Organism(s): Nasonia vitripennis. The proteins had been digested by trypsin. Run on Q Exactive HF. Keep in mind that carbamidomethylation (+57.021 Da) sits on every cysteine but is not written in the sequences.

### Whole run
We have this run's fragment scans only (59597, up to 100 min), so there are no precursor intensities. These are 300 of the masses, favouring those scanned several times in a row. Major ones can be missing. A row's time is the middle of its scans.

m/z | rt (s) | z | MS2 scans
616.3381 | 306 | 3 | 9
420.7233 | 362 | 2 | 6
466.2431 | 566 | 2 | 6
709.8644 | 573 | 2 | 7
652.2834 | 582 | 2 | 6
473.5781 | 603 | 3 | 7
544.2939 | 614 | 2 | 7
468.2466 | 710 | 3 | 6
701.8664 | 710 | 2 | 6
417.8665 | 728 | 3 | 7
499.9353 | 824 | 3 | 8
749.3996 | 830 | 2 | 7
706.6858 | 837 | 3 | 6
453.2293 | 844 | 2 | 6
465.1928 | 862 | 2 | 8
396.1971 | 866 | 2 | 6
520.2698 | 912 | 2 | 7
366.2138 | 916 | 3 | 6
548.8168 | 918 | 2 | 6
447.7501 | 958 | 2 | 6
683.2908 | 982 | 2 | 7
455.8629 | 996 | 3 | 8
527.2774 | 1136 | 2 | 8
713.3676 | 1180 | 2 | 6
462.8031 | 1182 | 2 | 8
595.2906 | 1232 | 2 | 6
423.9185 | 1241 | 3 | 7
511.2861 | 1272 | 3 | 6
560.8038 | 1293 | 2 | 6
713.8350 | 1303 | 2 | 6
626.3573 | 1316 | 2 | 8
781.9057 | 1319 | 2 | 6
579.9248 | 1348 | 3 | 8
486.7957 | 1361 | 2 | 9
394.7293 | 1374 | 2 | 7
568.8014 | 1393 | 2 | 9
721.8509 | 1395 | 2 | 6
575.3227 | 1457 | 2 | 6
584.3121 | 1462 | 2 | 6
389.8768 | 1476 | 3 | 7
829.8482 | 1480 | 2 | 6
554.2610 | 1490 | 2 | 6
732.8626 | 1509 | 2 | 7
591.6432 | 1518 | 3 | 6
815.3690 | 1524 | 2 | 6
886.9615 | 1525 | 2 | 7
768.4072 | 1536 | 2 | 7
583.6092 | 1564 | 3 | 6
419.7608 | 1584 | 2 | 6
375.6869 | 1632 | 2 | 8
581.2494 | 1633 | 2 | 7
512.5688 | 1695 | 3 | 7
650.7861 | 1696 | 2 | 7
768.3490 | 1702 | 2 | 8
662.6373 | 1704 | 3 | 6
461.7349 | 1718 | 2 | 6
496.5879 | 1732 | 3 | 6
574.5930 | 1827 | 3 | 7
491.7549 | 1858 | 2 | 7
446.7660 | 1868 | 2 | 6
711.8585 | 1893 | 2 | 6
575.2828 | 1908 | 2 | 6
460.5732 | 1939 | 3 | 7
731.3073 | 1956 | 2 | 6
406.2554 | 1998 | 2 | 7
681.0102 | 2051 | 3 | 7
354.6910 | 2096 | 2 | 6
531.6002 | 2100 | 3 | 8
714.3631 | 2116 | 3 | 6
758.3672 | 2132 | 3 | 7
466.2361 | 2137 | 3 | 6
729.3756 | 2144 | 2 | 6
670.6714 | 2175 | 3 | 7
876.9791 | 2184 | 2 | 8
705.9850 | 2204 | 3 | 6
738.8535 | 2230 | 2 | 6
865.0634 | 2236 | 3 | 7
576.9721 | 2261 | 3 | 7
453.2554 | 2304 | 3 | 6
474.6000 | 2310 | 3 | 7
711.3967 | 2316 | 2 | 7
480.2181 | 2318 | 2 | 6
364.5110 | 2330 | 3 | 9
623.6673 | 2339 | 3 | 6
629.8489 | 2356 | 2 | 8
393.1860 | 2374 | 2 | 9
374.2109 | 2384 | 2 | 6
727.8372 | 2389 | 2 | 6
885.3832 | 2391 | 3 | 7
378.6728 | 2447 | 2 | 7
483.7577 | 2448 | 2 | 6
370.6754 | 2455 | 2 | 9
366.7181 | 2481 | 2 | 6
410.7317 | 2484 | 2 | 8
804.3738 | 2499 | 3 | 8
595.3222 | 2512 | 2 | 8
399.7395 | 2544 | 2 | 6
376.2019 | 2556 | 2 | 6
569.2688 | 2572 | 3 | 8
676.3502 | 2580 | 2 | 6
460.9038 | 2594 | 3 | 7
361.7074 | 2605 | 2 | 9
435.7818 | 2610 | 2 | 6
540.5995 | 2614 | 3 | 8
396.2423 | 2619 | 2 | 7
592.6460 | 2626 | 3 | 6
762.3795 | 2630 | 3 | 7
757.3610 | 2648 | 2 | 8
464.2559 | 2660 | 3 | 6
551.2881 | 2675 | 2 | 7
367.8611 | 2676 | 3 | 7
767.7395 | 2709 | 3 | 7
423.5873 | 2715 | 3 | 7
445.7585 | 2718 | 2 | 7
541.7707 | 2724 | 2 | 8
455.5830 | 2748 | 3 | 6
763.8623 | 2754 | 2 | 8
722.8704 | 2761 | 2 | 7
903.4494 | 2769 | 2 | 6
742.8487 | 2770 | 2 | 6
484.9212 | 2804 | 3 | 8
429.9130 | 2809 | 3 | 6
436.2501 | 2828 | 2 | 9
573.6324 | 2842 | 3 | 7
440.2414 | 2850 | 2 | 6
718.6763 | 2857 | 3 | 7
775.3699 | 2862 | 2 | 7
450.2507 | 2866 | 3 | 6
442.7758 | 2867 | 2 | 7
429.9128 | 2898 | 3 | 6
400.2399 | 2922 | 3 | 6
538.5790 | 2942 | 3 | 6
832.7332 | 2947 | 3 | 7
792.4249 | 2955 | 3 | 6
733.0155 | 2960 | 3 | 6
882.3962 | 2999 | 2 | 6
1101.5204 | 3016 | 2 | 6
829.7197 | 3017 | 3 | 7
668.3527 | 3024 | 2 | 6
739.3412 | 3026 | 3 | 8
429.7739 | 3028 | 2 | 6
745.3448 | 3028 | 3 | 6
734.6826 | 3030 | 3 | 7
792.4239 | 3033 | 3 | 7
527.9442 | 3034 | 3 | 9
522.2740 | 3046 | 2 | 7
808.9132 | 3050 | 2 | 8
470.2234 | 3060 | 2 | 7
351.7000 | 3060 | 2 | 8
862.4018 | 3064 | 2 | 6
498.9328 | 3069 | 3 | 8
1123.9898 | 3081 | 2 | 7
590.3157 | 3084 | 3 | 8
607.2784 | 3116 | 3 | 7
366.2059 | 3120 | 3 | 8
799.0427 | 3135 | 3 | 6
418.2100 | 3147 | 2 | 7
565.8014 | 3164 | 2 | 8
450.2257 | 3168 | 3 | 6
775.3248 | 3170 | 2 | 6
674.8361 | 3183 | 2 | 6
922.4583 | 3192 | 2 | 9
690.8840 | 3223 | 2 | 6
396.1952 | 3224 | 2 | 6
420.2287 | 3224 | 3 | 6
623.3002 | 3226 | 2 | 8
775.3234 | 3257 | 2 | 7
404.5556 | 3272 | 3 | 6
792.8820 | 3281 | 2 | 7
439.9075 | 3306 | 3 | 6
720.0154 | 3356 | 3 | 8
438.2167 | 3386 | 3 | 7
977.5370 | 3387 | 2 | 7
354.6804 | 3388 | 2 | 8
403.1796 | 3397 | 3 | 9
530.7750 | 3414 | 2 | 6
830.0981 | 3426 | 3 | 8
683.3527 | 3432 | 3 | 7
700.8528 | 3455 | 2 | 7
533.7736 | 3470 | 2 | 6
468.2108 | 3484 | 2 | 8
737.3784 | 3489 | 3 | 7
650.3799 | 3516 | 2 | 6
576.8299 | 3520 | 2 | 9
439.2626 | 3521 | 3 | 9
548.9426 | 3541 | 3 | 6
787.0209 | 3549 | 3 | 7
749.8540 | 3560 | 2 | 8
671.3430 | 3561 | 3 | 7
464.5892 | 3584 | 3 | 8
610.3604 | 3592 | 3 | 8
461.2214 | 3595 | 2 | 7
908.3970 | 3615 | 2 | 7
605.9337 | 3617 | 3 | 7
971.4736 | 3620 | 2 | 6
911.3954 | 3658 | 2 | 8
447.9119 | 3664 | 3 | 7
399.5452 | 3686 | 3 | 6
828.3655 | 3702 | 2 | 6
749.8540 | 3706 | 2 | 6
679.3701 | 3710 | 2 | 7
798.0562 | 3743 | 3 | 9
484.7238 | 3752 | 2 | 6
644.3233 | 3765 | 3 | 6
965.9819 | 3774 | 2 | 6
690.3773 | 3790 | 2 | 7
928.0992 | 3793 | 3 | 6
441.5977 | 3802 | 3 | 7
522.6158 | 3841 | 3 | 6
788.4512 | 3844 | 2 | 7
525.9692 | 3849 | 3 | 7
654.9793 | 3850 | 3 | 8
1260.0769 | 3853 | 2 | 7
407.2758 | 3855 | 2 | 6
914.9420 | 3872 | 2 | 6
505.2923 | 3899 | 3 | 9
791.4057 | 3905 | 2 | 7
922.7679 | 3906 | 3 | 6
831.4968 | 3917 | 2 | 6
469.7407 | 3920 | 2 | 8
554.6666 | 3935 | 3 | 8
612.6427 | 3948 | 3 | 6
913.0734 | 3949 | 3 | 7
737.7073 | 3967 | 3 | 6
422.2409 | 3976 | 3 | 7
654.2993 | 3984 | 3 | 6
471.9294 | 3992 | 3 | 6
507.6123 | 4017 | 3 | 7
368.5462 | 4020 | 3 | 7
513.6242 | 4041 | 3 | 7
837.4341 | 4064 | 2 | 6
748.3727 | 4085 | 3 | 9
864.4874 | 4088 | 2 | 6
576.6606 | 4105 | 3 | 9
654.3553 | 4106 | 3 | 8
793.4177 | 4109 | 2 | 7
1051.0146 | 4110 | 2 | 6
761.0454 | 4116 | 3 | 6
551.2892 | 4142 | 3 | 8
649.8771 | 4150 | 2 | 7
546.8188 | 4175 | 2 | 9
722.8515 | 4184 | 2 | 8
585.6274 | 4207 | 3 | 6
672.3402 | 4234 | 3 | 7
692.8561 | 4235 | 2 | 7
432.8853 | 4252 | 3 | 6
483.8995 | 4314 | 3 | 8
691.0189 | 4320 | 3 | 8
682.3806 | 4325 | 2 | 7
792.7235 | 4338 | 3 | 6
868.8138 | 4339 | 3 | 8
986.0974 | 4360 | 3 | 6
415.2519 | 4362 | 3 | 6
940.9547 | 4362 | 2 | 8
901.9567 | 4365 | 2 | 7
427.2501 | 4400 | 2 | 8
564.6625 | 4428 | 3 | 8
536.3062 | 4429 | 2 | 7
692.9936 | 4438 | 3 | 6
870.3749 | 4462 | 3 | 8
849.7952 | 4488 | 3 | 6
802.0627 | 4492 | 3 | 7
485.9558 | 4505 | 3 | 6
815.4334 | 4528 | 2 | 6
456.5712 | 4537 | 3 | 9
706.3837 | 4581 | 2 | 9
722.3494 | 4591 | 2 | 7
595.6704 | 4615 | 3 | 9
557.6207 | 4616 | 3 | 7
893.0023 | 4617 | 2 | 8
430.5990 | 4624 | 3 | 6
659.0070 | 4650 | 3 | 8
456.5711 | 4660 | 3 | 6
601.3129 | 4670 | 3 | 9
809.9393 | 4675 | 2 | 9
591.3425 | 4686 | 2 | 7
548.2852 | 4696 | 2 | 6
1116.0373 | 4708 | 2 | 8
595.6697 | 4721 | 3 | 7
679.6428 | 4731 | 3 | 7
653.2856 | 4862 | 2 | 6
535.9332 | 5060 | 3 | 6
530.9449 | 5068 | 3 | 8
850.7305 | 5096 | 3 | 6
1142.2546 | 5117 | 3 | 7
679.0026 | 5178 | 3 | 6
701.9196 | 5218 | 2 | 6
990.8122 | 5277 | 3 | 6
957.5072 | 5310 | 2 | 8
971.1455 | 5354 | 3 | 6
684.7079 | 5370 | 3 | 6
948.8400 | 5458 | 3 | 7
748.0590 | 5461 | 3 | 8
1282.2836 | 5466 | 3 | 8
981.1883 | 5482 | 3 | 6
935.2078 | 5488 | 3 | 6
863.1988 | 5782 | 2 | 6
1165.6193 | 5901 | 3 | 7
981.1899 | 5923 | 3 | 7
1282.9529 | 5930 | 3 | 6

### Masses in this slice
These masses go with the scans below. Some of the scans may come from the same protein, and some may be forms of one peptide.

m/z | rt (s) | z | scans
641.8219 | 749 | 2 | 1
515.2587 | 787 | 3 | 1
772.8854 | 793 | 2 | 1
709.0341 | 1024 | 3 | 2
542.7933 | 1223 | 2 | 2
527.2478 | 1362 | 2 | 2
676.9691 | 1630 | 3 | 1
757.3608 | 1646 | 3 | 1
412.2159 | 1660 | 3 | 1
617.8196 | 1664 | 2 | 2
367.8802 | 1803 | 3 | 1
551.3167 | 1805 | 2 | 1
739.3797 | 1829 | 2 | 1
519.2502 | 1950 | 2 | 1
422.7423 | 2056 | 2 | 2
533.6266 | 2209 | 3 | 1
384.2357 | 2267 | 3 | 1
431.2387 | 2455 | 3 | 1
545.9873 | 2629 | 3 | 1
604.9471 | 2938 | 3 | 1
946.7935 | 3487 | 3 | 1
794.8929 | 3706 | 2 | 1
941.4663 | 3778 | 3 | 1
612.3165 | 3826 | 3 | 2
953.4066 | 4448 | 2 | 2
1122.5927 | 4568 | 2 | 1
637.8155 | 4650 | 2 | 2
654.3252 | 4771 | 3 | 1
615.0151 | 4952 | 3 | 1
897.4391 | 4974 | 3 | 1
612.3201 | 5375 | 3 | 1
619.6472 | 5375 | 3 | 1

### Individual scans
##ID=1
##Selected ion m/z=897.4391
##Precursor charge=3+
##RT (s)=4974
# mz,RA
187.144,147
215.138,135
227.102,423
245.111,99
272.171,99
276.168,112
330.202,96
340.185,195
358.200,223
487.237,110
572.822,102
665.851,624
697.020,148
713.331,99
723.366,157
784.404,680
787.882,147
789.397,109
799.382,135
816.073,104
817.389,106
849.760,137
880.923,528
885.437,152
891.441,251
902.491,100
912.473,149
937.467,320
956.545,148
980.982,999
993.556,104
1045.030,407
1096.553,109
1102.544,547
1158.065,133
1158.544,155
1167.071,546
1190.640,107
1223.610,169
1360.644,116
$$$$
Best match: [+42.0106]-TTLEDKSIWEDGEETLREEVLR
Probability: 90%
Also possible: nothing close
Protein: AAA+ ATPase domain-containing protein (100115023, A0A7M7GEU2)
What each peak is: internal-TL-CO 187.144; internal-TL 215.138; b2-H2O 227.102; b2 245.111; a3 330.202; b3-H2O 340.185; b3 358.200; b4 487.237; y9++ 572.822; y11++ 665.851; b6-NH3 713.331; y12++ 723.366; y13++ 787.882; a7 789.397; b7-H2O 799.382; y20+++ 816.073; b7 817.389; y21+++ 849.760; y14++ 880.923; precursor-H2O+++ 891.441; b8-H2O 912.473; y15++ 937.467; y16++ 980.982; y17++ 1045.030; y18++ 1102.544; y19-H2O++ 1158.065; y19-NH3++ 1158.544; y19++ 1167.071; y20++ 1223.610; b11 1360.644

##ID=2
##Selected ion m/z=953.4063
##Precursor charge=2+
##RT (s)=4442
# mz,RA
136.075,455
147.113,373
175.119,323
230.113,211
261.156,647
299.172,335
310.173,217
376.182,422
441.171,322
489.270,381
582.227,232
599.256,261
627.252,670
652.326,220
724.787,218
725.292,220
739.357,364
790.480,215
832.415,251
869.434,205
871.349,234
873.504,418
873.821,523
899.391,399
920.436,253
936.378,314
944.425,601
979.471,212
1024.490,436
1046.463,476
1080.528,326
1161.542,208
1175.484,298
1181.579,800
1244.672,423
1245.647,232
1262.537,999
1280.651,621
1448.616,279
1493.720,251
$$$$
Best match: QTNNWSEFCSYLDNK
Probability: 99%
Also possible: nothing close
Protein: Bifunctional glutamate/proline--tRNA ligase (A0A7M7QFY7)
What each peak is: imm(Y) 136.075; y1 147.113; b2 230.113; y2 261.156; y3 376.182; b4-NH3 441.171; y4 489.270; b5-NH3 627.252; y5 652.326; y6 739.357; y7 899.391; y8 1046.463; y10 1262.537; y11 1448.616

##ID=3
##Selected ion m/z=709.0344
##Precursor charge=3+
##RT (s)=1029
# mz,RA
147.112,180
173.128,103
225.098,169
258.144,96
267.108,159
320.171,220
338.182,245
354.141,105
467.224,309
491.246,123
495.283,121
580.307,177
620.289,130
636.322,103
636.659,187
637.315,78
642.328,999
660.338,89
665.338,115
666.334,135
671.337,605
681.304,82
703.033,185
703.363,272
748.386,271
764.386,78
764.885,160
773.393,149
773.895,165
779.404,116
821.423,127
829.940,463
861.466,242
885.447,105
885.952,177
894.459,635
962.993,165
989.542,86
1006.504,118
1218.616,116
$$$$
Best match: ISHELQAQNDKIKENTEK
Probability: 99%
Also possible: nothing close
Protein: AAA+ ATPase domain-containing protein (100115023, A0A7M7GEU2)
What each peak is: y1 147.112; a2 173.128; internal-SH 225.098; y2-H2O 258.144; internal-HE 267.108; b3-H2O 320.171; b3 338.182; internal-SHE 354.141; b4 467.224; y4 491.246; y8++ 495.283; b5 580.307; y5 620.289; y16+++ 642.328; y11-NH3++ 665.338; y17+++ 671.337; precursor-H2O+++ 703.033; precursor-NH3+++ 703.363; y6 748.386; y13-H2O++ 764.386; y13-NH3++ 764.885; y13++ 773.393; y13++ isotope 773.895; b7 779.404; y14-NH3++ 821.423; y14++ 829.940; y7 861.466; y15-H2O++ 885.447; y15-NH3++ 885.952; y15++ 894.459; y16++ 962.993; y17++ 1006.504; y10 1218.616

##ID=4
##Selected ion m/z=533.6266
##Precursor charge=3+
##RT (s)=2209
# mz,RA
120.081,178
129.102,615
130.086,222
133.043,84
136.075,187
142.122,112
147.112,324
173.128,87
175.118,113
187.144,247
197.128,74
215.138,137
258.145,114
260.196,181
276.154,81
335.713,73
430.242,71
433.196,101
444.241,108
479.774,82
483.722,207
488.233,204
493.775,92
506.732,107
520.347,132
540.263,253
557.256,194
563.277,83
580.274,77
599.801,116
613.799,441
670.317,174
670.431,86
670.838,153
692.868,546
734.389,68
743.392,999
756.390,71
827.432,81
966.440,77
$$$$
Best match: ITANRAEAHDFLLK
Probability: 99%
Also possible: nothing close
Protein: Bifunctional glutamate/proline--tRNA ligase (A0A7M7QFY7)
What each peak is: imm(F) 120.081; y1-H2O 129.102; y1-NH3 130.086; y1 147.112; y3++ 187.144; b2-H2O 197.128; b2 215.138; y2 260.196; y4 520.347; b10++ 540.263; b11++ 613.799; y12++ 692.868; y13-H2O++ 734.389; y13++ 743.392; b7 756.390; b8 827.432

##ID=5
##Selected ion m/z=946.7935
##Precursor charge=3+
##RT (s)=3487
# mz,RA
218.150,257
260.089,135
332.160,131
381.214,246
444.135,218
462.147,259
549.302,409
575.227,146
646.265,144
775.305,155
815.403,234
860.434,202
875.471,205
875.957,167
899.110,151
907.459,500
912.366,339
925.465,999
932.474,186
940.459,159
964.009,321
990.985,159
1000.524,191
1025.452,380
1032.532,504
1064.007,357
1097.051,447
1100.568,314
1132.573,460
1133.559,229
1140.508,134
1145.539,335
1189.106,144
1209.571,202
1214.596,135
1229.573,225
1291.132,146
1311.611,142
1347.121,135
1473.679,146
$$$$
Best match: SGDSDLAEHIAIRPTSETVM[+15.9949]YPAYAK
Probability: 99%
Also possible: nothing close
Protein: Bifunctional glutamate/proline--tRNA ligase (A0A7M7QFY7)
What each peak is: y2 218.150; b3 260.089; internal-YPA 332.160; y3 381.214; b5-H2O 444.135; b5 462.147; y5 549.302; b6 575.227; b7 646.265; b8 775.305; y14++ 815.403; y23+++ 860.434; y16++ 907.459; b9 912.366; y17++ 964.009; b10 1025.452; y18++ 1032.532; b20++ 1064.007; y19++ 1097.051; y20-CH4SO++ 1100.568; y20++ 1132.573; b21++ 1145.539; y21++ 1189.106; b12 1209.571; b23++ 1229.573; y13 1473.679

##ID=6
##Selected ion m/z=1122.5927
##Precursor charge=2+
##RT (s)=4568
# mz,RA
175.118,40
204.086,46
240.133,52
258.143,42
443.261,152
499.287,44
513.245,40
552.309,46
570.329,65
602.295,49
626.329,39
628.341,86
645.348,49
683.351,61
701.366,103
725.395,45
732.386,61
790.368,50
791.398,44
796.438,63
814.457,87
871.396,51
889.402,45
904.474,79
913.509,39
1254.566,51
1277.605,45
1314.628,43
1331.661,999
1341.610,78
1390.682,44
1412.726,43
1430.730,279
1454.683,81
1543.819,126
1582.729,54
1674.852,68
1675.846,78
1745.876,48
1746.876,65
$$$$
Best match: VASIQAMIVPCGITASTTPAQK
Probability: 90%
Also possible: nothing close
Protein: Bifunctional glutamate/proline--tRNA ligase (A0A7M7QFY7)
What each peak is: b3-H2O 240.133; b3 258.143; y4 443.261; b5 499.287; b6-H2O 552.309; b6 570.329; y6 645.348; b7-H2O 683.351; b7 701.366; y7 732.386; b8-H2O 796.438; b8 814.457; y9 904.474; b9 913.509; y13-NH3 1314.628; y13 1331.661; y14-H2O 1412.726; y14 1430.730; y15 1543.819; y16 1674.852; y16 isotope 1675.846; y17 1745.876; y17 isotope 1746.876

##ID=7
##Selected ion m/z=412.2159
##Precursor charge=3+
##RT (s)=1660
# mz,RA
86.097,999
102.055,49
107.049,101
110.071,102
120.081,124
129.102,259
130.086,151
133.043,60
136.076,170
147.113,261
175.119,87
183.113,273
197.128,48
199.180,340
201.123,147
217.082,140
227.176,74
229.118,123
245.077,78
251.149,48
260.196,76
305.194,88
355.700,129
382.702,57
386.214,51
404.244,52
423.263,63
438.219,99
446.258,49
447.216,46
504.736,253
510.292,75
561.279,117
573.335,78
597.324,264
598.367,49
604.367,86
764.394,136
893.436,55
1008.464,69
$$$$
Best match: LLDECSKLEK
Probability: 98%
Also possible: nothing close
Protein: Bifunctional glutamate/proline--tRNA ligase (A0A7M7QFY7)
What each peak is: imm(L/I) 86.097; imm(E) 102.055; y1-H2O 129.102; y1-NH3 130.086; imm(C(cam)) 133.043; y1 147.113; a2 199.180; internal-LD-CO 201.123; internal-DE-CO 217.082; b2 227.176; internal-LD 229.118; internal-DE 245.077; y6++ 382.702; y7-H2O++ 438.219; y7++ 447.216; y8++ 504.736; y9++ 561.279; y5 604.367; y6 764.394; y7 893.436; y8 1008.464

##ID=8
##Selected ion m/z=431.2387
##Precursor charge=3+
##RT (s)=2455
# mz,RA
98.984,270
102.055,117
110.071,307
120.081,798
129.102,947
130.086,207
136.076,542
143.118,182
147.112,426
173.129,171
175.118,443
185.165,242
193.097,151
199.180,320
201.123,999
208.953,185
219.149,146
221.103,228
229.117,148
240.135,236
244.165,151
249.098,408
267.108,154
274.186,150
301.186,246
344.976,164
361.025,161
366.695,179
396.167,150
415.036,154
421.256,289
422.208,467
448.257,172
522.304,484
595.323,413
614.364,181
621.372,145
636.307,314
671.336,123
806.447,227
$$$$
Best match: DLEKGQVTFVR
Probability: 99%
Also possible: nothing close
Protein: Bifunctional glutamate/proline--tRNA ligase (A0A7M7QFY7)
What each peak is: imm(E) 102.055; imm(F) 120.081; y1 175.118; a2 201.123; b2 229.117; y2 274.186; y3 421.256; y4 522.304; y5 621.372; b6 671.336; y7 806.447

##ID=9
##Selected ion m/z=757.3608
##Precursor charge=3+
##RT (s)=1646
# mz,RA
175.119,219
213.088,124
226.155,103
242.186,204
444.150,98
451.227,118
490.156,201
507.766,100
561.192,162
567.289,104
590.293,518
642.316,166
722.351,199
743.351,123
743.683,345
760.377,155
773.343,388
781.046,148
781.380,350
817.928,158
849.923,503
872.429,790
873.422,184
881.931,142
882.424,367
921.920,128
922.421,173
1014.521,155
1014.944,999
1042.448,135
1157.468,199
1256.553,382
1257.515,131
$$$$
Best match: IKADSVREDPGDDPNAPSMGAK
Probability: 90%
Also possible: nothing close
Protein: Bifunctional glutamate/proline--tRNA ligase (A0A7M7QFY7)
What each peak is: internal-DP 213.088; b2 242.186; b9++ 507.766; y6 590.293; b12++ 642.316; y9 872.429; y18++ 921.920; y18++ isotope 922.421; b9 1014.521; y20++ 1014.944; y13 1256.553

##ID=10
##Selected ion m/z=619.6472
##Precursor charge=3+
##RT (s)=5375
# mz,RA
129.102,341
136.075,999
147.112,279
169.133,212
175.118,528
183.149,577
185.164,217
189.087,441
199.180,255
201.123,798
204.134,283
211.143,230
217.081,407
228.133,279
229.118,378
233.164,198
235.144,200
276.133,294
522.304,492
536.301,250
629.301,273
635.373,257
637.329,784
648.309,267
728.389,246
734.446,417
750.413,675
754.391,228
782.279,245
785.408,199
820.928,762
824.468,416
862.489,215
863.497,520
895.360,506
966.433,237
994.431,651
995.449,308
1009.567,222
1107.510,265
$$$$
Best match: SEADEEVLVILDLYAR with a sodium ion in place of a proton (+21.982 Da); the site is not settled
Probability: 90%
Also possible: nothing close
Protein: Bifunctional glutamate/proline--tRNA ligase (A0A7M7QFY7)
What each peak is: imm(Y) 136.075; y1 175.118; a2 189.087; internal-EV-CO 201.123; b2 217.081; internal-EV 229.118; y4 522.304; y5 637.329; y6 750.413; b7 782.279; y13++ 785.408; y14++ 820.928; y7 863.497; b8 895.360; a9 966.433; b9 994.431; b10 1107.510

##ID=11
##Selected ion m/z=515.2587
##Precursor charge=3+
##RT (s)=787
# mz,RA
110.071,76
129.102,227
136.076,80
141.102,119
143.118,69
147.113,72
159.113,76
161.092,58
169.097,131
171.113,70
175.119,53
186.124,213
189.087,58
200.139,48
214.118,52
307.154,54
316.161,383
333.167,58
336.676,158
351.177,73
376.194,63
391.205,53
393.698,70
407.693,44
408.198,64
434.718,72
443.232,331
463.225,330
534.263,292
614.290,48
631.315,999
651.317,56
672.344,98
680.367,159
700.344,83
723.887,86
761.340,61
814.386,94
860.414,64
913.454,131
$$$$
Best match: NVHGKDYVPASGSGR
Probability: 99%
Also possible: nothing close
Protein: Bifunctional glutamate/proline--tRNA ligase (A0A7M7QFY7)
What each peak is: imm(H) 110.071; imm(Y) 136.076; internal-PA-CO 141.102; internal-PA 169.097; y1 175.119; a2 186.124; b2 214.118; y7-H2O++ 307.154; y7++ 316.161; b3-H2O 333.167; b3 351.177; y4 376.194; b7++ 407.693; b4 408.198; y5 463.225; y6 534.263; y7-NH3 614.290; y7 631.315; b6 651.317; b7 814.386; b8 913.454

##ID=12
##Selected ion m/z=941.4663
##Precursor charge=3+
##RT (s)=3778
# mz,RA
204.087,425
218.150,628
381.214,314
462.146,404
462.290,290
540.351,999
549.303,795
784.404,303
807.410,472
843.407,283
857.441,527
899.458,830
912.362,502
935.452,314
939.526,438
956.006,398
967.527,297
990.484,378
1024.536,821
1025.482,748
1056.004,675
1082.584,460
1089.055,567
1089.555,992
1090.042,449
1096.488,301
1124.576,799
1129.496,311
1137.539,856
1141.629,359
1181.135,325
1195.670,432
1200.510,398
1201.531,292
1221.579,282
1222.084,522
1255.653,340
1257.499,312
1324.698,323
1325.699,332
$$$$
Relative to scan 5, this peptide measures about 15.98 Da lighter. Recurring here: scan 5's b5, b9, y2, y3 and y5. Shifted by that mass, divided by the ion's charge: scan 5's b20++ to 1056.004, b21++ to 1137.539, b23++ to 1221.579, y14++ to 807.410, y16++ to 899.458.
Best match: SGDSDLAEHIAIRPTSETVMYPAYAK
Probability: 90%
Also possible: nothing close
Protein: Bifunctional glutamate/proline--tRNA ligase (A0A7M7QFY7)
What each peak is: y2 218.150; y3 381.214; b5 462.146; y5 549.303; y14++ 807.410; y7 843.407; y16++ 899.458; b9 912.362; precursor-H2O+++ 935.452; y17++ 956.006; b19++ 990.484; y18++ 1024.536; b20++ 1056.004; y19++ 1089.055; y19++ isotope 1089.555; b11 1096.488; y20++ 1124.576; b21++ 1137.539; b23++ 1221.579; b23++ isotope 1222.084

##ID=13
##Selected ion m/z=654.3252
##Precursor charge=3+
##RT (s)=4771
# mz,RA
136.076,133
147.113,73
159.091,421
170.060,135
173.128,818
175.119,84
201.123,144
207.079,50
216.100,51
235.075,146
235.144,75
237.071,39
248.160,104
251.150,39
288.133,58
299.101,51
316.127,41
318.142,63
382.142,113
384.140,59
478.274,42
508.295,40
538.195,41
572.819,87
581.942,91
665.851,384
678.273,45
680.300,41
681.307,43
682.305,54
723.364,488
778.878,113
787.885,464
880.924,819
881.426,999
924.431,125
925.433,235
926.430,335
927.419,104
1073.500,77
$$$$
Compared with scan 1, this peptide measures about 729.34 Da lighter. Recurring here: scan 1's y9++, y11++, y12++, y13++ and y14++.
Best match: SIWEDGEETLREEVLR
Probability: 90%
Also possible: nothing close
Protein: AAA+ ATPase domain-containing protein (100115023, A0A7M7GEU2)
What each peak is: imm(W) 159.091; a2 173.128; y1 175.119; b2 201.123; internal-WE-CO 288.133; internal-WE 316.127; y8++ 508.295; y9++ 572.819; y11++ 665.851; y12++ 723.364; y13-H2O++ 778.878; y13++ 787.885; y14++ 880.924; y14++ isotope 881.426

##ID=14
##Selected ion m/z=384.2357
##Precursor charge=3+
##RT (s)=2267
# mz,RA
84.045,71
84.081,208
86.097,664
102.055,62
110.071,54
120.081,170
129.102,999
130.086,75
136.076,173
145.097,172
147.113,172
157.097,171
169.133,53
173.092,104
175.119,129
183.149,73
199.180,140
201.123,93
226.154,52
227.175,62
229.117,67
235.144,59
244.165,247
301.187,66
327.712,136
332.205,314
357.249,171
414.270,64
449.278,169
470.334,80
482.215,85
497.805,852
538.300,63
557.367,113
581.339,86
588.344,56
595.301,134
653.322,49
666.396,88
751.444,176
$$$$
Best match: GVPVRVELGPK
Probability: 99%
Also possible: nothing close
Protein: Bifunctional glutamate/proline--tRNA ligase (A0A7M7QFY7)
What each peak is: imm(E-H2O) 84.045; imm(K-NH3) 84.081; imm(L/I) 86.097; imm(E) 102.055; a2 129.102; y1-NH3 130.086; y1 147.113; b2 157.097; internal-VE-CO 201.123; a3 226.154; internal-VE 229.117; y2 244.165; y3 301.187; y9+++ 332.205; y4 414.270; y8++ 449.278; y9++ 497.805; internal-PVRVE 581.339

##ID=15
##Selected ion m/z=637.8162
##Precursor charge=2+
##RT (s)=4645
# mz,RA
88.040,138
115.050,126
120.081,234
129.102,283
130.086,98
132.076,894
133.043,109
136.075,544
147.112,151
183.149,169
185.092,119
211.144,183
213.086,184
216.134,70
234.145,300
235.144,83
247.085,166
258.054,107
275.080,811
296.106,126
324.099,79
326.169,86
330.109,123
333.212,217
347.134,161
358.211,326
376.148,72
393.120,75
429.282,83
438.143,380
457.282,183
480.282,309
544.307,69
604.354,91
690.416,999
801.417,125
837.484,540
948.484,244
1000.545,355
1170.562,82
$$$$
Best match: NCYFPIFVSK
Probability: 99%
Also possible: nothing close
Protein: Bifunctional glutamate/proline--tRNA ligase (A0A7M7QFY7)
What each peak is: imm(F) 120.081; y1-H2O 129.102; y1-NH3 130.086; imm(C(cam)) 133.043; imm(Y) 136.075; y1 147.112; internal-PI-CO 183.149; internal-PI 211.144; y2-H2O 216.134; y2 234.145; a2 247.085; b2-NH3 258.054; b2 275.080; internal-CY-CO 296.106; internal-CY 324.099; y3 333.212; internal-FPI 358.211; b3 438.143; internal-PIFV 457.282; y4 480.282; internal-PIFVS 544.307; y6 690.416; y7 837.484; y8 1000.545

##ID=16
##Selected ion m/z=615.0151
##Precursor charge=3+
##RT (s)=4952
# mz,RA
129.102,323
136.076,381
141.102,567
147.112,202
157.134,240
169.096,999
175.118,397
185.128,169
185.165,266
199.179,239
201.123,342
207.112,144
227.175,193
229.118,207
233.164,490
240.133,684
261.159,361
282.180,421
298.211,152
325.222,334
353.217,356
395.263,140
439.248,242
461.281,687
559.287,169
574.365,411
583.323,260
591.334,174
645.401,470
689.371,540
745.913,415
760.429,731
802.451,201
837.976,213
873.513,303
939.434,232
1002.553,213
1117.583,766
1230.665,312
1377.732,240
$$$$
Best match: APAIIFIDELDAIGTKR
Probability: 99%
Also possible: nothing close
Protein: AAA+ ATPase domain-containing protein (100115023, A0A7M7GEU2)
What each peak is: a2 141.102; internal-AI-CO 157.134; b2 169.096; y1 175.118; internal-AI 185.128; internal-II-CO 199.179; internal-ID-CO 201.123; internal-II 227.175; internal-ID 229.118; internal-IF-CO 233.164; b3 240.133; internal-IF 261.159; internal-PAI 282.180; internal-AII 298.211; a4 325.222; b4 353.217; internal-PAII 395.263; y4 461.281; y5 574.365; y16+++ 591.334; y6 645.401; y12++ 689.371; y13++ 745.913; y7 760.429; y14++ 802.451; y15++ 837.976; y8 873.513; y9 1002.553; y10 1117.583; y11 1230.665; y12 1377.732

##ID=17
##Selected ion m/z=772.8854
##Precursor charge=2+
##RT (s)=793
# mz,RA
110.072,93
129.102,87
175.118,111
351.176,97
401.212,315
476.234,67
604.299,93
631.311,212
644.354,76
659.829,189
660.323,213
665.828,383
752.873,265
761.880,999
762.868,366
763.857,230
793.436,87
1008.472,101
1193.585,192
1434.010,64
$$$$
Best match: NVHGKDYVPASGSGR isolated at M+1
Probability: 90%
Also possible: nothing close
Protein: Bifunctional glutamate/proline--tRNA ligase (A0A7M7QFY7)
What each peak is: imm(H) 110.072; y1 175.118; b3 351.176; b12-H2O++ 604.299; y7 631.311; y13++ 665.828; y10 1008.472; y12 1193.585

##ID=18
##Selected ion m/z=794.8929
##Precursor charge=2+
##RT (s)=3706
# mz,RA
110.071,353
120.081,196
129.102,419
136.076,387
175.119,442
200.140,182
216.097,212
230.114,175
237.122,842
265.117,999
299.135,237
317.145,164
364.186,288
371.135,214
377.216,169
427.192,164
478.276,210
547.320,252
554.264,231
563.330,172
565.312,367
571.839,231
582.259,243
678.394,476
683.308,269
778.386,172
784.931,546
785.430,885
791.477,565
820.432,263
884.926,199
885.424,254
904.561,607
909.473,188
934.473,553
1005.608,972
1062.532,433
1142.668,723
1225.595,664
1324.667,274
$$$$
Best match: TYVYQNSWGLTTR
Probability: 99%
Also possible: nothing close
Protein: Bifunctional glutamate/proline--tRNA ligase (A0A7M7QFY7)
What each peak is: imm(Y) 136.076; y1 175.119; a2 237.122; b2 265.117; b3 364.186; y3 377.216; y5 547.320; internal-YVYQ 554.264; y7 820.432; y8 934.473; y9 1062.532; y10 1225.595; y11 1324.667
Apparently also in the isolation window: SGATQHTLLLSGVFR (2+), giving b3 216.097; b4 317.145; y4 478.276; y5 565.312; b6 582.259; y6 678.394; b7 683.308; y7 791.477; y8 904.561; b9 909.473; y9 1005.608; y10 1142.668

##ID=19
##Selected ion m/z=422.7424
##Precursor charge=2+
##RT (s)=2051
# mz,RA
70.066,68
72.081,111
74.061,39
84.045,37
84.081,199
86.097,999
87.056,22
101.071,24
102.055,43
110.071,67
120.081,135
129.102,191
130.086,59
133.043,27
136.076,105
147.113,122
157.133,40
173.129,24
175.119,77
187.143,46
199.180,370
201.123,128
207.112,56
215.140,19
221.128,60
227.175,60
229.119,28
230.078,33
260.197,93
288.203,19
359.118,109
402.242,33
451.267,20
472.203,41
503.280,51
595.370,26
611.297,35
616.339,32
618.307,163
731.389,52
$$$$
Best match: LLDNEIK
Probability: 99%
Also possible: nothing close
Protein: AAA+ ATPase domain-containing protein (100115023, A0A7M7GEU2)
What each peak is: imm(E-H2O) 84.045; imm(K-NH3) 84.081; imm(L/I) 86.097; imm(N) 87.056; imm(E) 102.055; y1-H2O 129.102; y1-NH3 130.086; y1 147.113; a2 199.180; internal-LD-CO 201.123; b2 227.175; internal-LD 229.119; internal-DN 230.078; y2 260.197; internal-DNE 359.118; internal-LDNE 472.203; y4 503.280; y5 618.307; y6 731.389

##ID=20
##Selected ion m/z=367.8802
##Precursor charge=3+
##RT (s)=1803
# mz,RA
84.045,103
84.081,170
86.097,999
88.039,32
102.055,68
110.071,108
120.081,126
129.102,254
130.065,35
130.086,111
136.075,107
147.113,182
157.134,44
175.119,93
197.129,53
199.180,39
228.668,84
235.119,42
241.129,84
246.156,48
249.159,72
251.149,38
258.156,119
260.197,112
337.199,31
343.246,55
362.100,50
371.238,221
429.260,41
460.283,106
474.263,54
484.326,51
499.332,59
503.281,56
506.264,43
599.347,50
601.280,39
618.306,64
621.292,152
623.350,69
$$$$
Against scan 19, this peptide measures about 257.15 Da heavier. The peaks in common include scan 19's y1, y2, y4 and y5. Moved by the same mass: that scan's b2 to 484.326 (b4 here).
Best match: TRLLDNEIK
Probability: 99%
Also possible: nothing close
Protein: AAA+ ATPase domain-containing protein (100115023, A0A7M7GEU2)
What each peak is: imm(E-H2O) 84.045; imm(K-NH3) 84.081; imm(L/I) 86.097; imm(D) 88.039; imm(E) 102.055; y1-H2O 129.102; y1-NH3 130.086; y1 147.113; b2-NH3 241.129; b2 258.156; y2 260.197; a3 343.246; b3 371.238; b4 484.326; y4 503.281; b5 599.347; y5-NH3 601.280; y5 618.306

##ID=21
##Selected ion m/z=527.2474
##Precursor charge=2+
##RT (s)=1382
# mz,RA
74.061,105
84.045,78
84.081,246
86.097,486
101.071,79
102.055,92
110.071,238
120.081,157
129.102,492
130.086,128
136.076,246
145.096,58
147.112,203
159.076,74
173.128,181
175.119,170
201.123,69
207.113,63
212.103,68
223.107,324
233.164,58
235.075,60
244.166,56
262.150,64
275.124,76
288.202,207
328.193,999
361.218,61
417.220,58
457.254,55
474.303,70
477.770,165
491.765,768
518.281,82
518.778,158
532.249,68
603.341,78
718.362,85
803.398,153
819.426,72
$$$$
Best match: M[+15.9949]STDEIVSR
Probability: 99%
Also possible: nothing close
Protein: AAA+ ATPase domain-containing protein (100115023, A0A7M7GEU2)
What each peak is: imm(T) 74.061; imm(E-H2O) 84.045; imm(L/I) 86.097; imm(E) 102.055; y1 175.119; b2 235.075; y2 262.150; y3 361.218; y4 474.303; y5 603.341; y6 718.362; y7 819.426

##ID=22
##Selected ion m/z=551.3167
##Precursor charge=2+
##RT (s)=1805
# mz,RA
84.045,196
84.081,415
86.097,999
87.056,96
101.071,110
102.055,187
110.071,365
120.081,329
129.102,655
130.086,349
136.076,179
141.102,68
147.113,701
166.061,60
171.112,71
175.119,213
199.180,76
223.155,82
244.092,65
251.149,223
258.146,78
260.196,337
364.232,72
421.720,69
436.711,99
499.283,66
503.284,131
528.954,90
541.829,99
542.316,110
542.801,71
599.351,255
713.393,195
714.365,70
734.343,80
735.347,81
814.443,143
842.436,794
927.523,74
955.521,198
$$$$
Same neutral mass as scan 20, in a different charge state and at about the same time. Recurring here: that scan's b5, y1, y2 and y4.
Best match: TRLLDNEIK
Probability: 99%
Also possible: nothing close
Protein: AAA+ ATPase domain-containing protein (100115023, A0A7M7GEU2)
What each peak is: imm(E-H2O) 84.045; imm(K-NH3) 84.081; imm(L/I) 86.097; imm(N) 87.056; imm(E) 102.055; y1-H2O 129.102; y1-NH3 130.086; y1 147.113; internal-NE 244.092; y2 260.196; b7++ 421.720; y4 503.284; precursor-H2O++ 542.316; precursor-NH3++ 542.801; b5 599.351; b6 713.393; y6-NH3 714.365; a7 814.443; b7 842.436; a8 927.523; b8 955.521

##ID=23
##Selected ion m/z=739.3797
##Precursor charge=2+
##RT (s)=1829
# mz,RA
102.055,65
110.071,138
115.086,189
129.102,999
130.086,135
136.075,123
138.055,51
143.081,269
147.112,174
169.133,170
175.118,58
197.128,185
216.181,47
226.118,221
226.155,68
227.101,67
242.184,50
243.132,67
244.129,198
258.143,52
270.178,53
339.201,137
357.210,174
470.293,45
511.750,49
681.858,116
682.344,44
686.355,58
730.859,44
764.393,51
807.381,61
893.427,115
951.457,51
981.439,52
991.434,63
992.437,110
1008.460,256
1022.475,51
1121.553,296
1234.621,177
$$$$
Relative to scan 7, this peptide measures about 243.12 Da heavier. Recurring here: scan 7's y1, y6, y7 and y8. Moved by the same mass: that scan's b2 to 470.293 (b4 here).
Best match: DKLLDECSKLEK
Probability: 99%
Also possible: nothing close
Protein: Bifunctional glutamate/proline--tRNA ligase (A0A7M7QFY7)
What each peak is: imm(E) 102.055; y1-H2O 129.102; y1-NH3 130.086; y1 147.112; b2-H2O 226.118; b2-NH3 227.101; internal-KL 242.184; internal-LE 243.132; b2 244.129; y2-H2O 258.143; b3-H2O 339.201; b3 357.210; b4 470.293; y11++ 681.858; precursor-NH3++ 730.859; y6 764.393; y7 893.427; y8-NH3 991.434; y8 1008.460; y9 1121.553; y10 1234.621

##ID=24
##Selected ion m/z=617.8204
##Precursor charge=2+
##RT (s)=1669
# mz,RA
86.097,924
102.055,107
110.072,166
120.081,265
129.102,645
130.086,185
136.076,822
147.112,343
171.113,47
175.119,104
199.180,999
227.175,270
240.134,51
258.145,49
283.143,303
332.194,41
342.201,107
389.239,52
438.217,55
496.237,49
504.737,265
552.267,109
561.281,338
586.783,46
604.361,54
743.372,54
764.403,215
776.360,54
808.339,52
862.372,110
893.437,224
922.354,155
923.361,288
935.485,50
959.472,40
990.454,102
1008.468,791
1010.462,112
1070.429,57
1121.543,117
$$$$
Same neutral mass as scan 7, in a different charge state and at about the same time. Shared peaks include that scan's b2, y1, y5, y6, y7, y8, y8++ and y9++.
Best match: LLDECSKLEK
Probability: 99%
Also possible: nothing close
Protein: Bifunctional glutamate/proline--tRNA ligase (A0A7M7QFY7)
What each peak is: imm(L/I) 86.097; imm(E) 102.055; y1-H2O 129.102; y1-NH3 130.086; y1 147.112; a2 199.180; b2 227.175; y2-H2O 258.145; b3 342.201; y3 389.239; y7-H2O++ 438.217; y8++ 504.737; y9-H2O++ 552.267; y9++ 561.281; y5 604.361; y6 764.403; y7 893.437; b8 959.472; y8-H2O 990.454; y8 1008.468; y9 1121.543

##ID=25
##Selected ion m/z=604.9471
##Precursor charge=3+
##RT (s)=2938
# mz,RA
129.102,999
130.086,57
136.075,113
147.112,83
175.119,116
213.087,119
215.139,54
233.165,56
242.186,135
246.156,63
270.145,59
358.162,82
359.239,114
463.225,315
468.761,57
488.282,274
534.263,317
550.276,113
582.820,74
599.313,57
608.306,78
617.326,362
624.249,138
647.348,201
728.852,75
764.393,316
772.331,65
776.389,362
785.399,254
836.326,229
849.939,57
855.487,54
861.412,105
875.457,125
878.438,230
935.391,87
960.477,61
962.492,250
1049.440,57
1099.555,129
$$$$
Best match: KM[+15.9949]NM[+15.9949]SPDVNFEELAR
Probability: 99%
Also possible: nothing close
Protein: AAA+ ATPase domain-containing protein (100115023, A0A7M7GEU2)
What each peak is: y1 175.119; y2 246.156; y3 359.239; y4 488.282; y5-H2O 599.313; y5 617.326; b5 624.249; y6 764.393; b7-CH4SO 772.331; b7 836.326; y7-NH3 861.412; y7 878.438; b8 935.391; y8-NH3 960.477; b9 1049.440
Apparently also in the isolation window: LKLDEIHSVELAGGSSR (3+), giving b2 242.186; y5 463.225; y6 534.263; y7 647.348; y8 776.389; y9 875.457; y10 962.492; y11 1099.555

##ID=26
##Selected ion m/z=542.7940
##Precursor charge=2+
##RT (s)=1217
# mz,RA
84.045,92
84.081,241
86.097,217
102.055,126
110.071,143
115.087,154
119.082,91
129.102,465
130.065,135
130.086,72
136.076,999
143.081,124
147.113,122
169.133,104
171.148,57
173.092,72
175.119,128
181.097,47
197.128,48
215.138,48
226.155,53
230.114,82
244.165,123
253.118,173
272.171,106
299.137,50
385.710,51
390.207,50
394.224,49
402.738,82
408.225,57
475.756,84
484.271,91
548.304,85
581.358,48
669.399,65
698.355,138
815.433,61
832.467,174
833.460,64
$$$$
Best match: KKANLNYYA
Probability: 90%
Also possible: nothing close
Protein: AAA+ ATPase domain-containing protein (100115023, A0A7M7GEU2)
What each peak is: imm(K-NH3) 84.081; imm(L/I) 86.097; imm(Y) 136.076; y2 253.118; b7-NH3++ 408.225; b6 669.399; b7-NH3 815.433; b7 832.467

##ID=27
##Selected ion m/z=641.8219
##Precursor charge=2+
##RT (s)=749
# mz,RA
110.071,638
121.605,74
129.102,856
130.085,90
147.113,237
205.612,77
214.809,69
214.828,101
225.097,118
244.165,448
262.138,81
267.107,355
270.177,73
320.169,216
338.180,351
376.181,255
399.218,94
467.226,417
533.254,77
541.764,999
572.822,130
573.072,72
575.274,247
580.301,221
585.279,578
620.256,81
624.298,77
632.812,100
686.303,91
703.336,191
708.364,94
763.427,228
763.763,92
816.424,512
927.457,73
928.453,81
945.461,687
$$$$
Relative to scan 3, the neutral mass is about 842.45 Da lighter. The peaks in common include scan 3's b3, b4, b5 and y1. Shifted by that mass, divided by the ion's charge: that scan's y16++ to 541.764 (y9++ here), y17++ to 585.279 (y10++ here).
Best match: ISHELQAQNDK
Probability: 99%
Also possible: nothing close
Protein: AAA+ ATPase domain-containing protein (100115023, A0A7M7GEU2)
What each peak is: imm(H) 110.071; y1-H2O 129.102; y1-NH3 130.085; y1 147.113; internal-SH 225.097; y2 262.138; internal-HE 267.107; b3-H2O 320.169; b3 338.180; y3 376.181; b4 467.226; y9-NH3++ 533.254; y9++ 541.764; y5 575.274; b5 580.301; y10++ 585.279; precursor-H2O++ 632.812; y6-NH3 686.303; y6 703.336; b6 708.364; y7 816.424; y8-H2O 927.457; y8-NH3 928.453; y8 945.461

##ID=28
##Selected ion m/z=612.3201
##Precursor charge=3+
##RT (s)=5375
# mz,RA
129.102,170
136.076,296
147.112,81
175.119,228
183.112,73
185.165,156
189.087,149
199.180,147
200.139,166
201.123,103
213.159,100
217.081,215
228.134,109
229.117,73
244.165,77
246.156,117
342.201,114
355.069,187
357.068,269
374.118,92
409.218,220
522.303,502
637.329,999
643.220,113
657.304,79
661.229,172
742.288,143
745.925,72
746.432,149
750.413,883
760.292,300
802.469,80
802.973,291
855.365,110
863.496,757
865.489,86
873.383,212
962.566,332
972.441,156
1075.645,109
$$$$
Against scan 10, the neutral mass is about 21.98 Da lighter. Shared peaks include scan 10's b2, y1, y4, y5, y6 and y7. Moved by the same mass: that scan's b7 to 760.292, b8 to 873.383, b9 to 972.441.
Best match: SEADEEVLVILDLYAR
Probability: 99%
Also possible: nothing close
Protein: Bifunctional glutamate/proline--tRNA ligase (A0A7M7QFY7)
What each peak is: imm(Y) 136.076; y1 175.119; internal-VL-CO 185.165; a2 189.087; internal-EV-CO 201.123; internal-VL 213.159; b2 217.081; internal-EV 229.117; y2 246.156; internal-EVL 342.201; internal-DEE 374.118; y3 409.218; y4 522.303; y5 637.329; b6-H2O 643.220; b6 661.229; b7-H2O 742.288; y6 750.413; b7 760.292; b8-H2O 855.365; y7 863.496; b8 873.383; y8 962.566; b9 972.441; y9 1075.645

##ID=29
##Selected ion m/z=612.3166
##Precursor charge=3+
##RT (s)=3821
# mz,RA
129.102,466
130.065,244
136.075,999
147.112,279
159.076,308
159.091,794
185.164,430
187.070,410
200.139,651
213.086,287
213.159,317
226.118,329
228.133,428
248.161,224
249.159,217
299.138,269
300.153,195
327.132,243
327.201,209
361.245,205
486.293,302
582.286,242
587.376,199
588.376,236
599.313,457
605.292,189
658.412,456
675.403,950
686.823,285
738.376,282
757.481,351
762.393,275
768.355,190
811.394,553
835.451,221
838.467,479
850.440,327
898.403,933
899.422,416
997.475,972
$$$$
Best match: KNENLPDWYSQVITK
Probability: 99%
Also possible: nothing close
Protein: Bifunctional glutamate/proline--tRNA ligase (A0A7M7QFY7)
What each peak is: y1-H2O 129.102; imm(Y) 136.075; y1 147.112; imm(W) 159.091; internal-VI-CO 185.164; internal-NL-CO 200.139; internal-PD 213.086; internal-VI 213.159; b2-NH3 226.118; internal-NL 228.133; y2 248.161; y3 361.245; b5-NH3 582.286; y5 588.376; b5 599.313; y6 675.403; b7 811.394; y7 838.467; b8 997.475

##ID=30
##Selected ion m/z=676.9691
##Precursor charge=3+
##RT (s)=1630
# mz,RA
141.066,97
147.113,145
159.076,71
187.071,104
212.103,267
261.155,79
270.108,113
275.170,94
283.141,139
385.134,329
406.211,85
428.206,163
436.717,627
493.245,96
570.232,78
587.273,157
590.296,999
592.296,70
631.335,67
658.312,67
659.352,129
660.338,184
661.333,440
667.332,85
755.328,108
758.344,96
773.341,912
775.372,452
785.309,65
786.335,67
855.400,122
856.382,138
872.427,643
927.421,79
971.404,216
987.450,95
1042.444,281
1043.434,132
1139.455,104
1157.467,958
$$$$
Compared with scan 9, this peptide measures about 241.18 Da lighter. Recurring here: scan 9's y6 and y9. Shifted by that mass: that scan's b9 to 773.341 (b7 here).
Best match: ADSVREDPGDDPNAPSMGAK
Probability: 99%
Also possible: nothing close
Protein: Bifunctional glutamate/proline--tRNA ligase (A0A7M7QFY7)
What each peak is: y1 147.113; a2 159.076; b2 187.071; internal-PN 212.103; internal-DPG 270.108; y3 275.170; internal-PNA 283.141; internal-DPGD 385.134; y4 406.211; y9-NH3++ 428.206; y9++ 436.717; y5 493.245; b11-H2O++ 570.232; y6 590.296; b6 658.312; y7 661.333; b7-H2O 755.328; y8-NH3 758.344; b7 773.341; y8 775.372; y9-NH3 855.400; y9 872.427; b9 927.421; y10 987.450; b10 1042.444; b11-H2O 1139.455; b11 1157.467

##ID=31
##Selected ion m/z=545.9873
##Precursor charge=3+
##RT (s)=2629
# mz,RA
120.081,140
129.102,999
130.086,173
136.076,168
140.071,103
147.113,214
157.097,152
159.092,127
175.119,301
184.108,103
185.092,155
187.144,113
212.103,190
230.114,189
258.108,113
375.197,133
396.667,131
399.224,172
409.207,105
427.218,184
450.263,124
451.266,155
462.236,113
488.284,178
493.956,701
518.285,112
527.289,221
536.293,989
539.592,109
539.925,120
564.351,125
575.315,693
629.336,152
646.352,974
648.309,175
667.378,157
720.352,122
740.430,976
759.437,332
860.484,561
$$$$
Against scan 14, the neutral mass is about 485.25 Da heavier. Recurring here: scan 14's b2 and y1. Moved by the same mass, divided by the ion's charge: scan 14's y9++ to 740.430 (y13++ here), y9+++ to 493.956 (y13+++ here).
Best match: GVPVRVELGPKDLEK
Probability: 60%
Also possible: nothing close
Protein: Bifunctional glutamate/proline--tRNA ligase (A0A7M7QFY7), if the peptide is right
What each peak is: a2 129.102; y1-NH3 130.086; y1 147.113; b2 157.097; internal-VELG 399.224; y8++ 450.263; y13+++ 493.956; y13++ 740.430
Apparently also in the isolation window: QTTLASLAER (2+), giving y1 175.119; b2 230.114; y3 375.197; y4 488.284; y5 575.315; y6 646.352; y7 759.437; y8 860.484

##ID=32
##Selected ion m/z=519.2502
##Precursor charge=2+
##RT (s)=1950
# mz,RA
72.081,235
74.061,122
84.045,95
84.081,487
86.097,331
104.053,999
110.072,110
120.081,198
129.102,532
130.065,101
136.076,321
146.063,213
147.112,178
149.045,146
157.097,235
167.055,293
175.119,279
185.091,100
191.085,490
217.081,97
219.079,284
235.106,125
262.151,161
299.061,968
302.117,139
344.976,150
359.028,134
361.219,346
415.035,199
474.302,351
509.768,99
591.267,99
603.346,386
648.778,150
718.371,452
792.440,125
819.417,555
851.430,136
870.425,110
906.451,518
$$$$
Compared with scan 21, the neutral mass is about 15.99 Da lighter. The peaks in common include scan 21's y1, y2, y3, y4, y5, y6 and y7. Shifted by that mass: scan 21's b2 to 219.079.
Best match: MSTDEIVSR
Probability: 99%
Also possible: nothing close
Protein: AAA+ ATPase domain-containing protein (100115023, A0A7M7GEU2)
What each peak is: imm(V) 72.081; imm(T) 74.061; imm(E-H2O) 84.045; imm(L/I) 86.097; imm(M) 104.053; y1 175.119; a2 191.085; internal-TD 217.081; b2 219.079; y2 262.151; b3-H2O 302.117; y3 361.219; y4 474.302; y5 603.346; y6 718.371; y7 819.417; y8 906.451

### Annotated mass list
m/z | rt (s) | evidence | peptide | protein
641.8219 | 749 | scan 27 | ISHELQAQNDK | AAA+ ATPase domain-containing protein (A0A7M7GEU2)
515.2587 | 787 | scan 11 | NVHGKDYVPASGSGR | Bifunctional glutamate/proline--tRNA ligase (A0A7M7QFY7)
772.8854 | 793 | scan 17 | NVHGKDYVPASGSGR isolated at M+1 | Bifunctional glutamate/proline--tRNA ligase (A0A7M7QFY7)
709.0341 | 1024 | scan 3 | ISHELQAQNDKIKENTEK | AAA+ ATPase domain-containing protein (A0A7M7GEU2)
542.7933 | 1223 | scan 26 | KKANLNYYA | AAA+ ATPase domain-containing protein (A0A7M7GEU2)
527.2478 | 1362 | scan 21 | M[+15.9949]STDEIVSR | AAA+ ATPase domain-containing protein (A0A7M7GEU2)
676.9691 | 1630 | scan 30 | ADSVREDPGDDPNAPSMGAK | Bifunctional glutamate/proline--tRNA ligase (A0A7M7QFY7)
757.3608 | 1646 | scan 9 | IKADSVREDPGDDPNAPSMGAK | Bifunctional glutamate/proline--tRNA ligase (A0A7M7QFY7)
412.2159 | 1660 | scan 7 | LLDECSKLEK | Bifunctional glutamate/proline--tRNA ligase (A0A7M7QFY7)
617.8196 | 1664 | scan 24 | LLDECSKLEK | Bifunctional glutamate/proline--tRNA ligase (A0A7M7QFY7)
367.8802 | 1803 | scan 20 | TRLLDNEIK | AAA+ ATPase domain-containing protein (A0A7M7GEU2)
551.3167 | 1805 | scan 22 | TRLLDNEIK | AAA+ ATPase domain-containing protein (A0A7M7GEU2)
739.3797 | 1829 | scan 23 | DKLLDECSKLEK | Bifunctional glutamate/proline--tRNA ligase (A0A7M7QFY7)
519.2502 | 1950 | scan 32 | MSTDEIVSR | AAA+ ATPase domain-containing protein (A0A7M7GEU2)
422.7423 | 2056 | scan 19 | LLDNEIK | AAA+ ATPase domain-containing protein (A0A7M7GEU2)
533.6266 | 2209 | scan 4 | ITANRAEAHDFLLK | Bifunctional glutamate/proline--tRNA ligase (A0A7M7QFY7)
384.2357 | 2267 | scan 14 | GVPVRVELGPK | Bifunctional glutamate/proline--tRNA ligase (A0A7M7QFY7)
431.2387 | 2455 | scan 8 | DLEKGQVTFVR | Bifunctional glutamate/proline--tRNA ligase (A0A7M7QFY7)
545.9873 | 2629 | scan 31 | GVPVRVELGPKDLEK (uncertain) | Bifunctional glutamate/proline--tRNA ligase (A0A7M7QFY7), if the peptide is right
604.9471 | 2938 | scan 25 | KM[+15.9949]NM[+15.9949]SPDVNFEELAR | AAA+ ATPase domain-containing protein (A0A7M7GEU2)
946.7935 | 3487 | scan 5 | SGDSDLAEHIAIRPTSETVM[+15.9949]YPAYAK | Bifunctional glutamate/proline--tRNA ligase (A0A7M7QFY7)
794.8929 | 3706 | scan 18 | TYVYQNSWGLTTR | Bifunctional glutamate/proline--tRNA ligase (A0A7M7QFY7)
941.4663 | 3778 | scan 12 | SGDSDLAEHIAIRPTSETVMYPAYAK | Bifunctional glutamate/proline--tRNA ligase (A0A7M7QFY7)
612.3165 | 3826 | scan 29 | KNENLPDWYSQVITK | Bifunctional glutamate/proline--tRNA ligase (A0A7M7QFY7)
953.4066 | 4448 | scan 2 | QTNNWSEFCSYLDNK | Bifunctional glutamate/proline--tRNA ligase (A0A7M7QFY7)
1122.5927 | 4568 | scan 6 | VASIQAMIVPCGITASTTPAQK | Bifunctional glutamate/proline--tRNA ligase (A0A7M7QFY7)
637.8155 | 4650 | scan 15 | NCYFPIFVSK | Bifunctional glutamate/proline--tRNA ligase (A0A7M7QFY7)
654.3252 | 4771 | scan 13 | SIWEDGEETLREEVLR | AAA+ ATPase domain-containing protein (A0A7M7GEU2)
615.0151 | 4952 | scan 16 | APAIIFIDELDAIGTKR | AAA+ ATPase domain-containing protein (A0A7M7GEU2)
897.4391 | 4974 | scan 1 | [+42.0106]-TTLEDKSIWEDGEETLREEVLR | AAA+ ATPase domain-containing protein (A0A7M7GEU2)
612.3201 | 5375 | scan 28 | SEADEEVLVILDLYAR | Bifunctional glutamate/proline--tRNA ligase (A0A7M7QFY7)
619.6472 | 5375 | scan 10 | SEADEEVLVILDLYAR and a sodium ion in place of a proton (+21.982 Da), position not fixed by the fragments | Bifunctional glutamate/proline--tRNA ligase (A0A7M7QFY7)

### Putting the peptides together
- Scans 1, 3, 13, 16, 19, 20, 21, 22, 25, 26, 27 and 32: 10 peptides of AAA+ ATPase domain-containing protein (100115023, A0A7M7GEU2). These scans cover residues 2-41, 50-67, 268-284, 361-375 and 420-428 of its 428 residues.
- Scans 2, 4, 5, 6, 7, 8, 9, 10, 11, 12, 14, 15, 17, 18, 23, 24, 28, 29 and 30: 15 peptides of Bifunctional glutamate/proline--tRNA ligase (A0A7M7QFY7). These scans cover residues 1143-1157, 1207-1221, 1262-1271, 1294-1319, 1367-1382, 1453-1465, 1486-1519, 1550-1571, 1578-1591, 1614-1628 and 1645-1666 of its 1706 residues. Scan 31 may belong here too.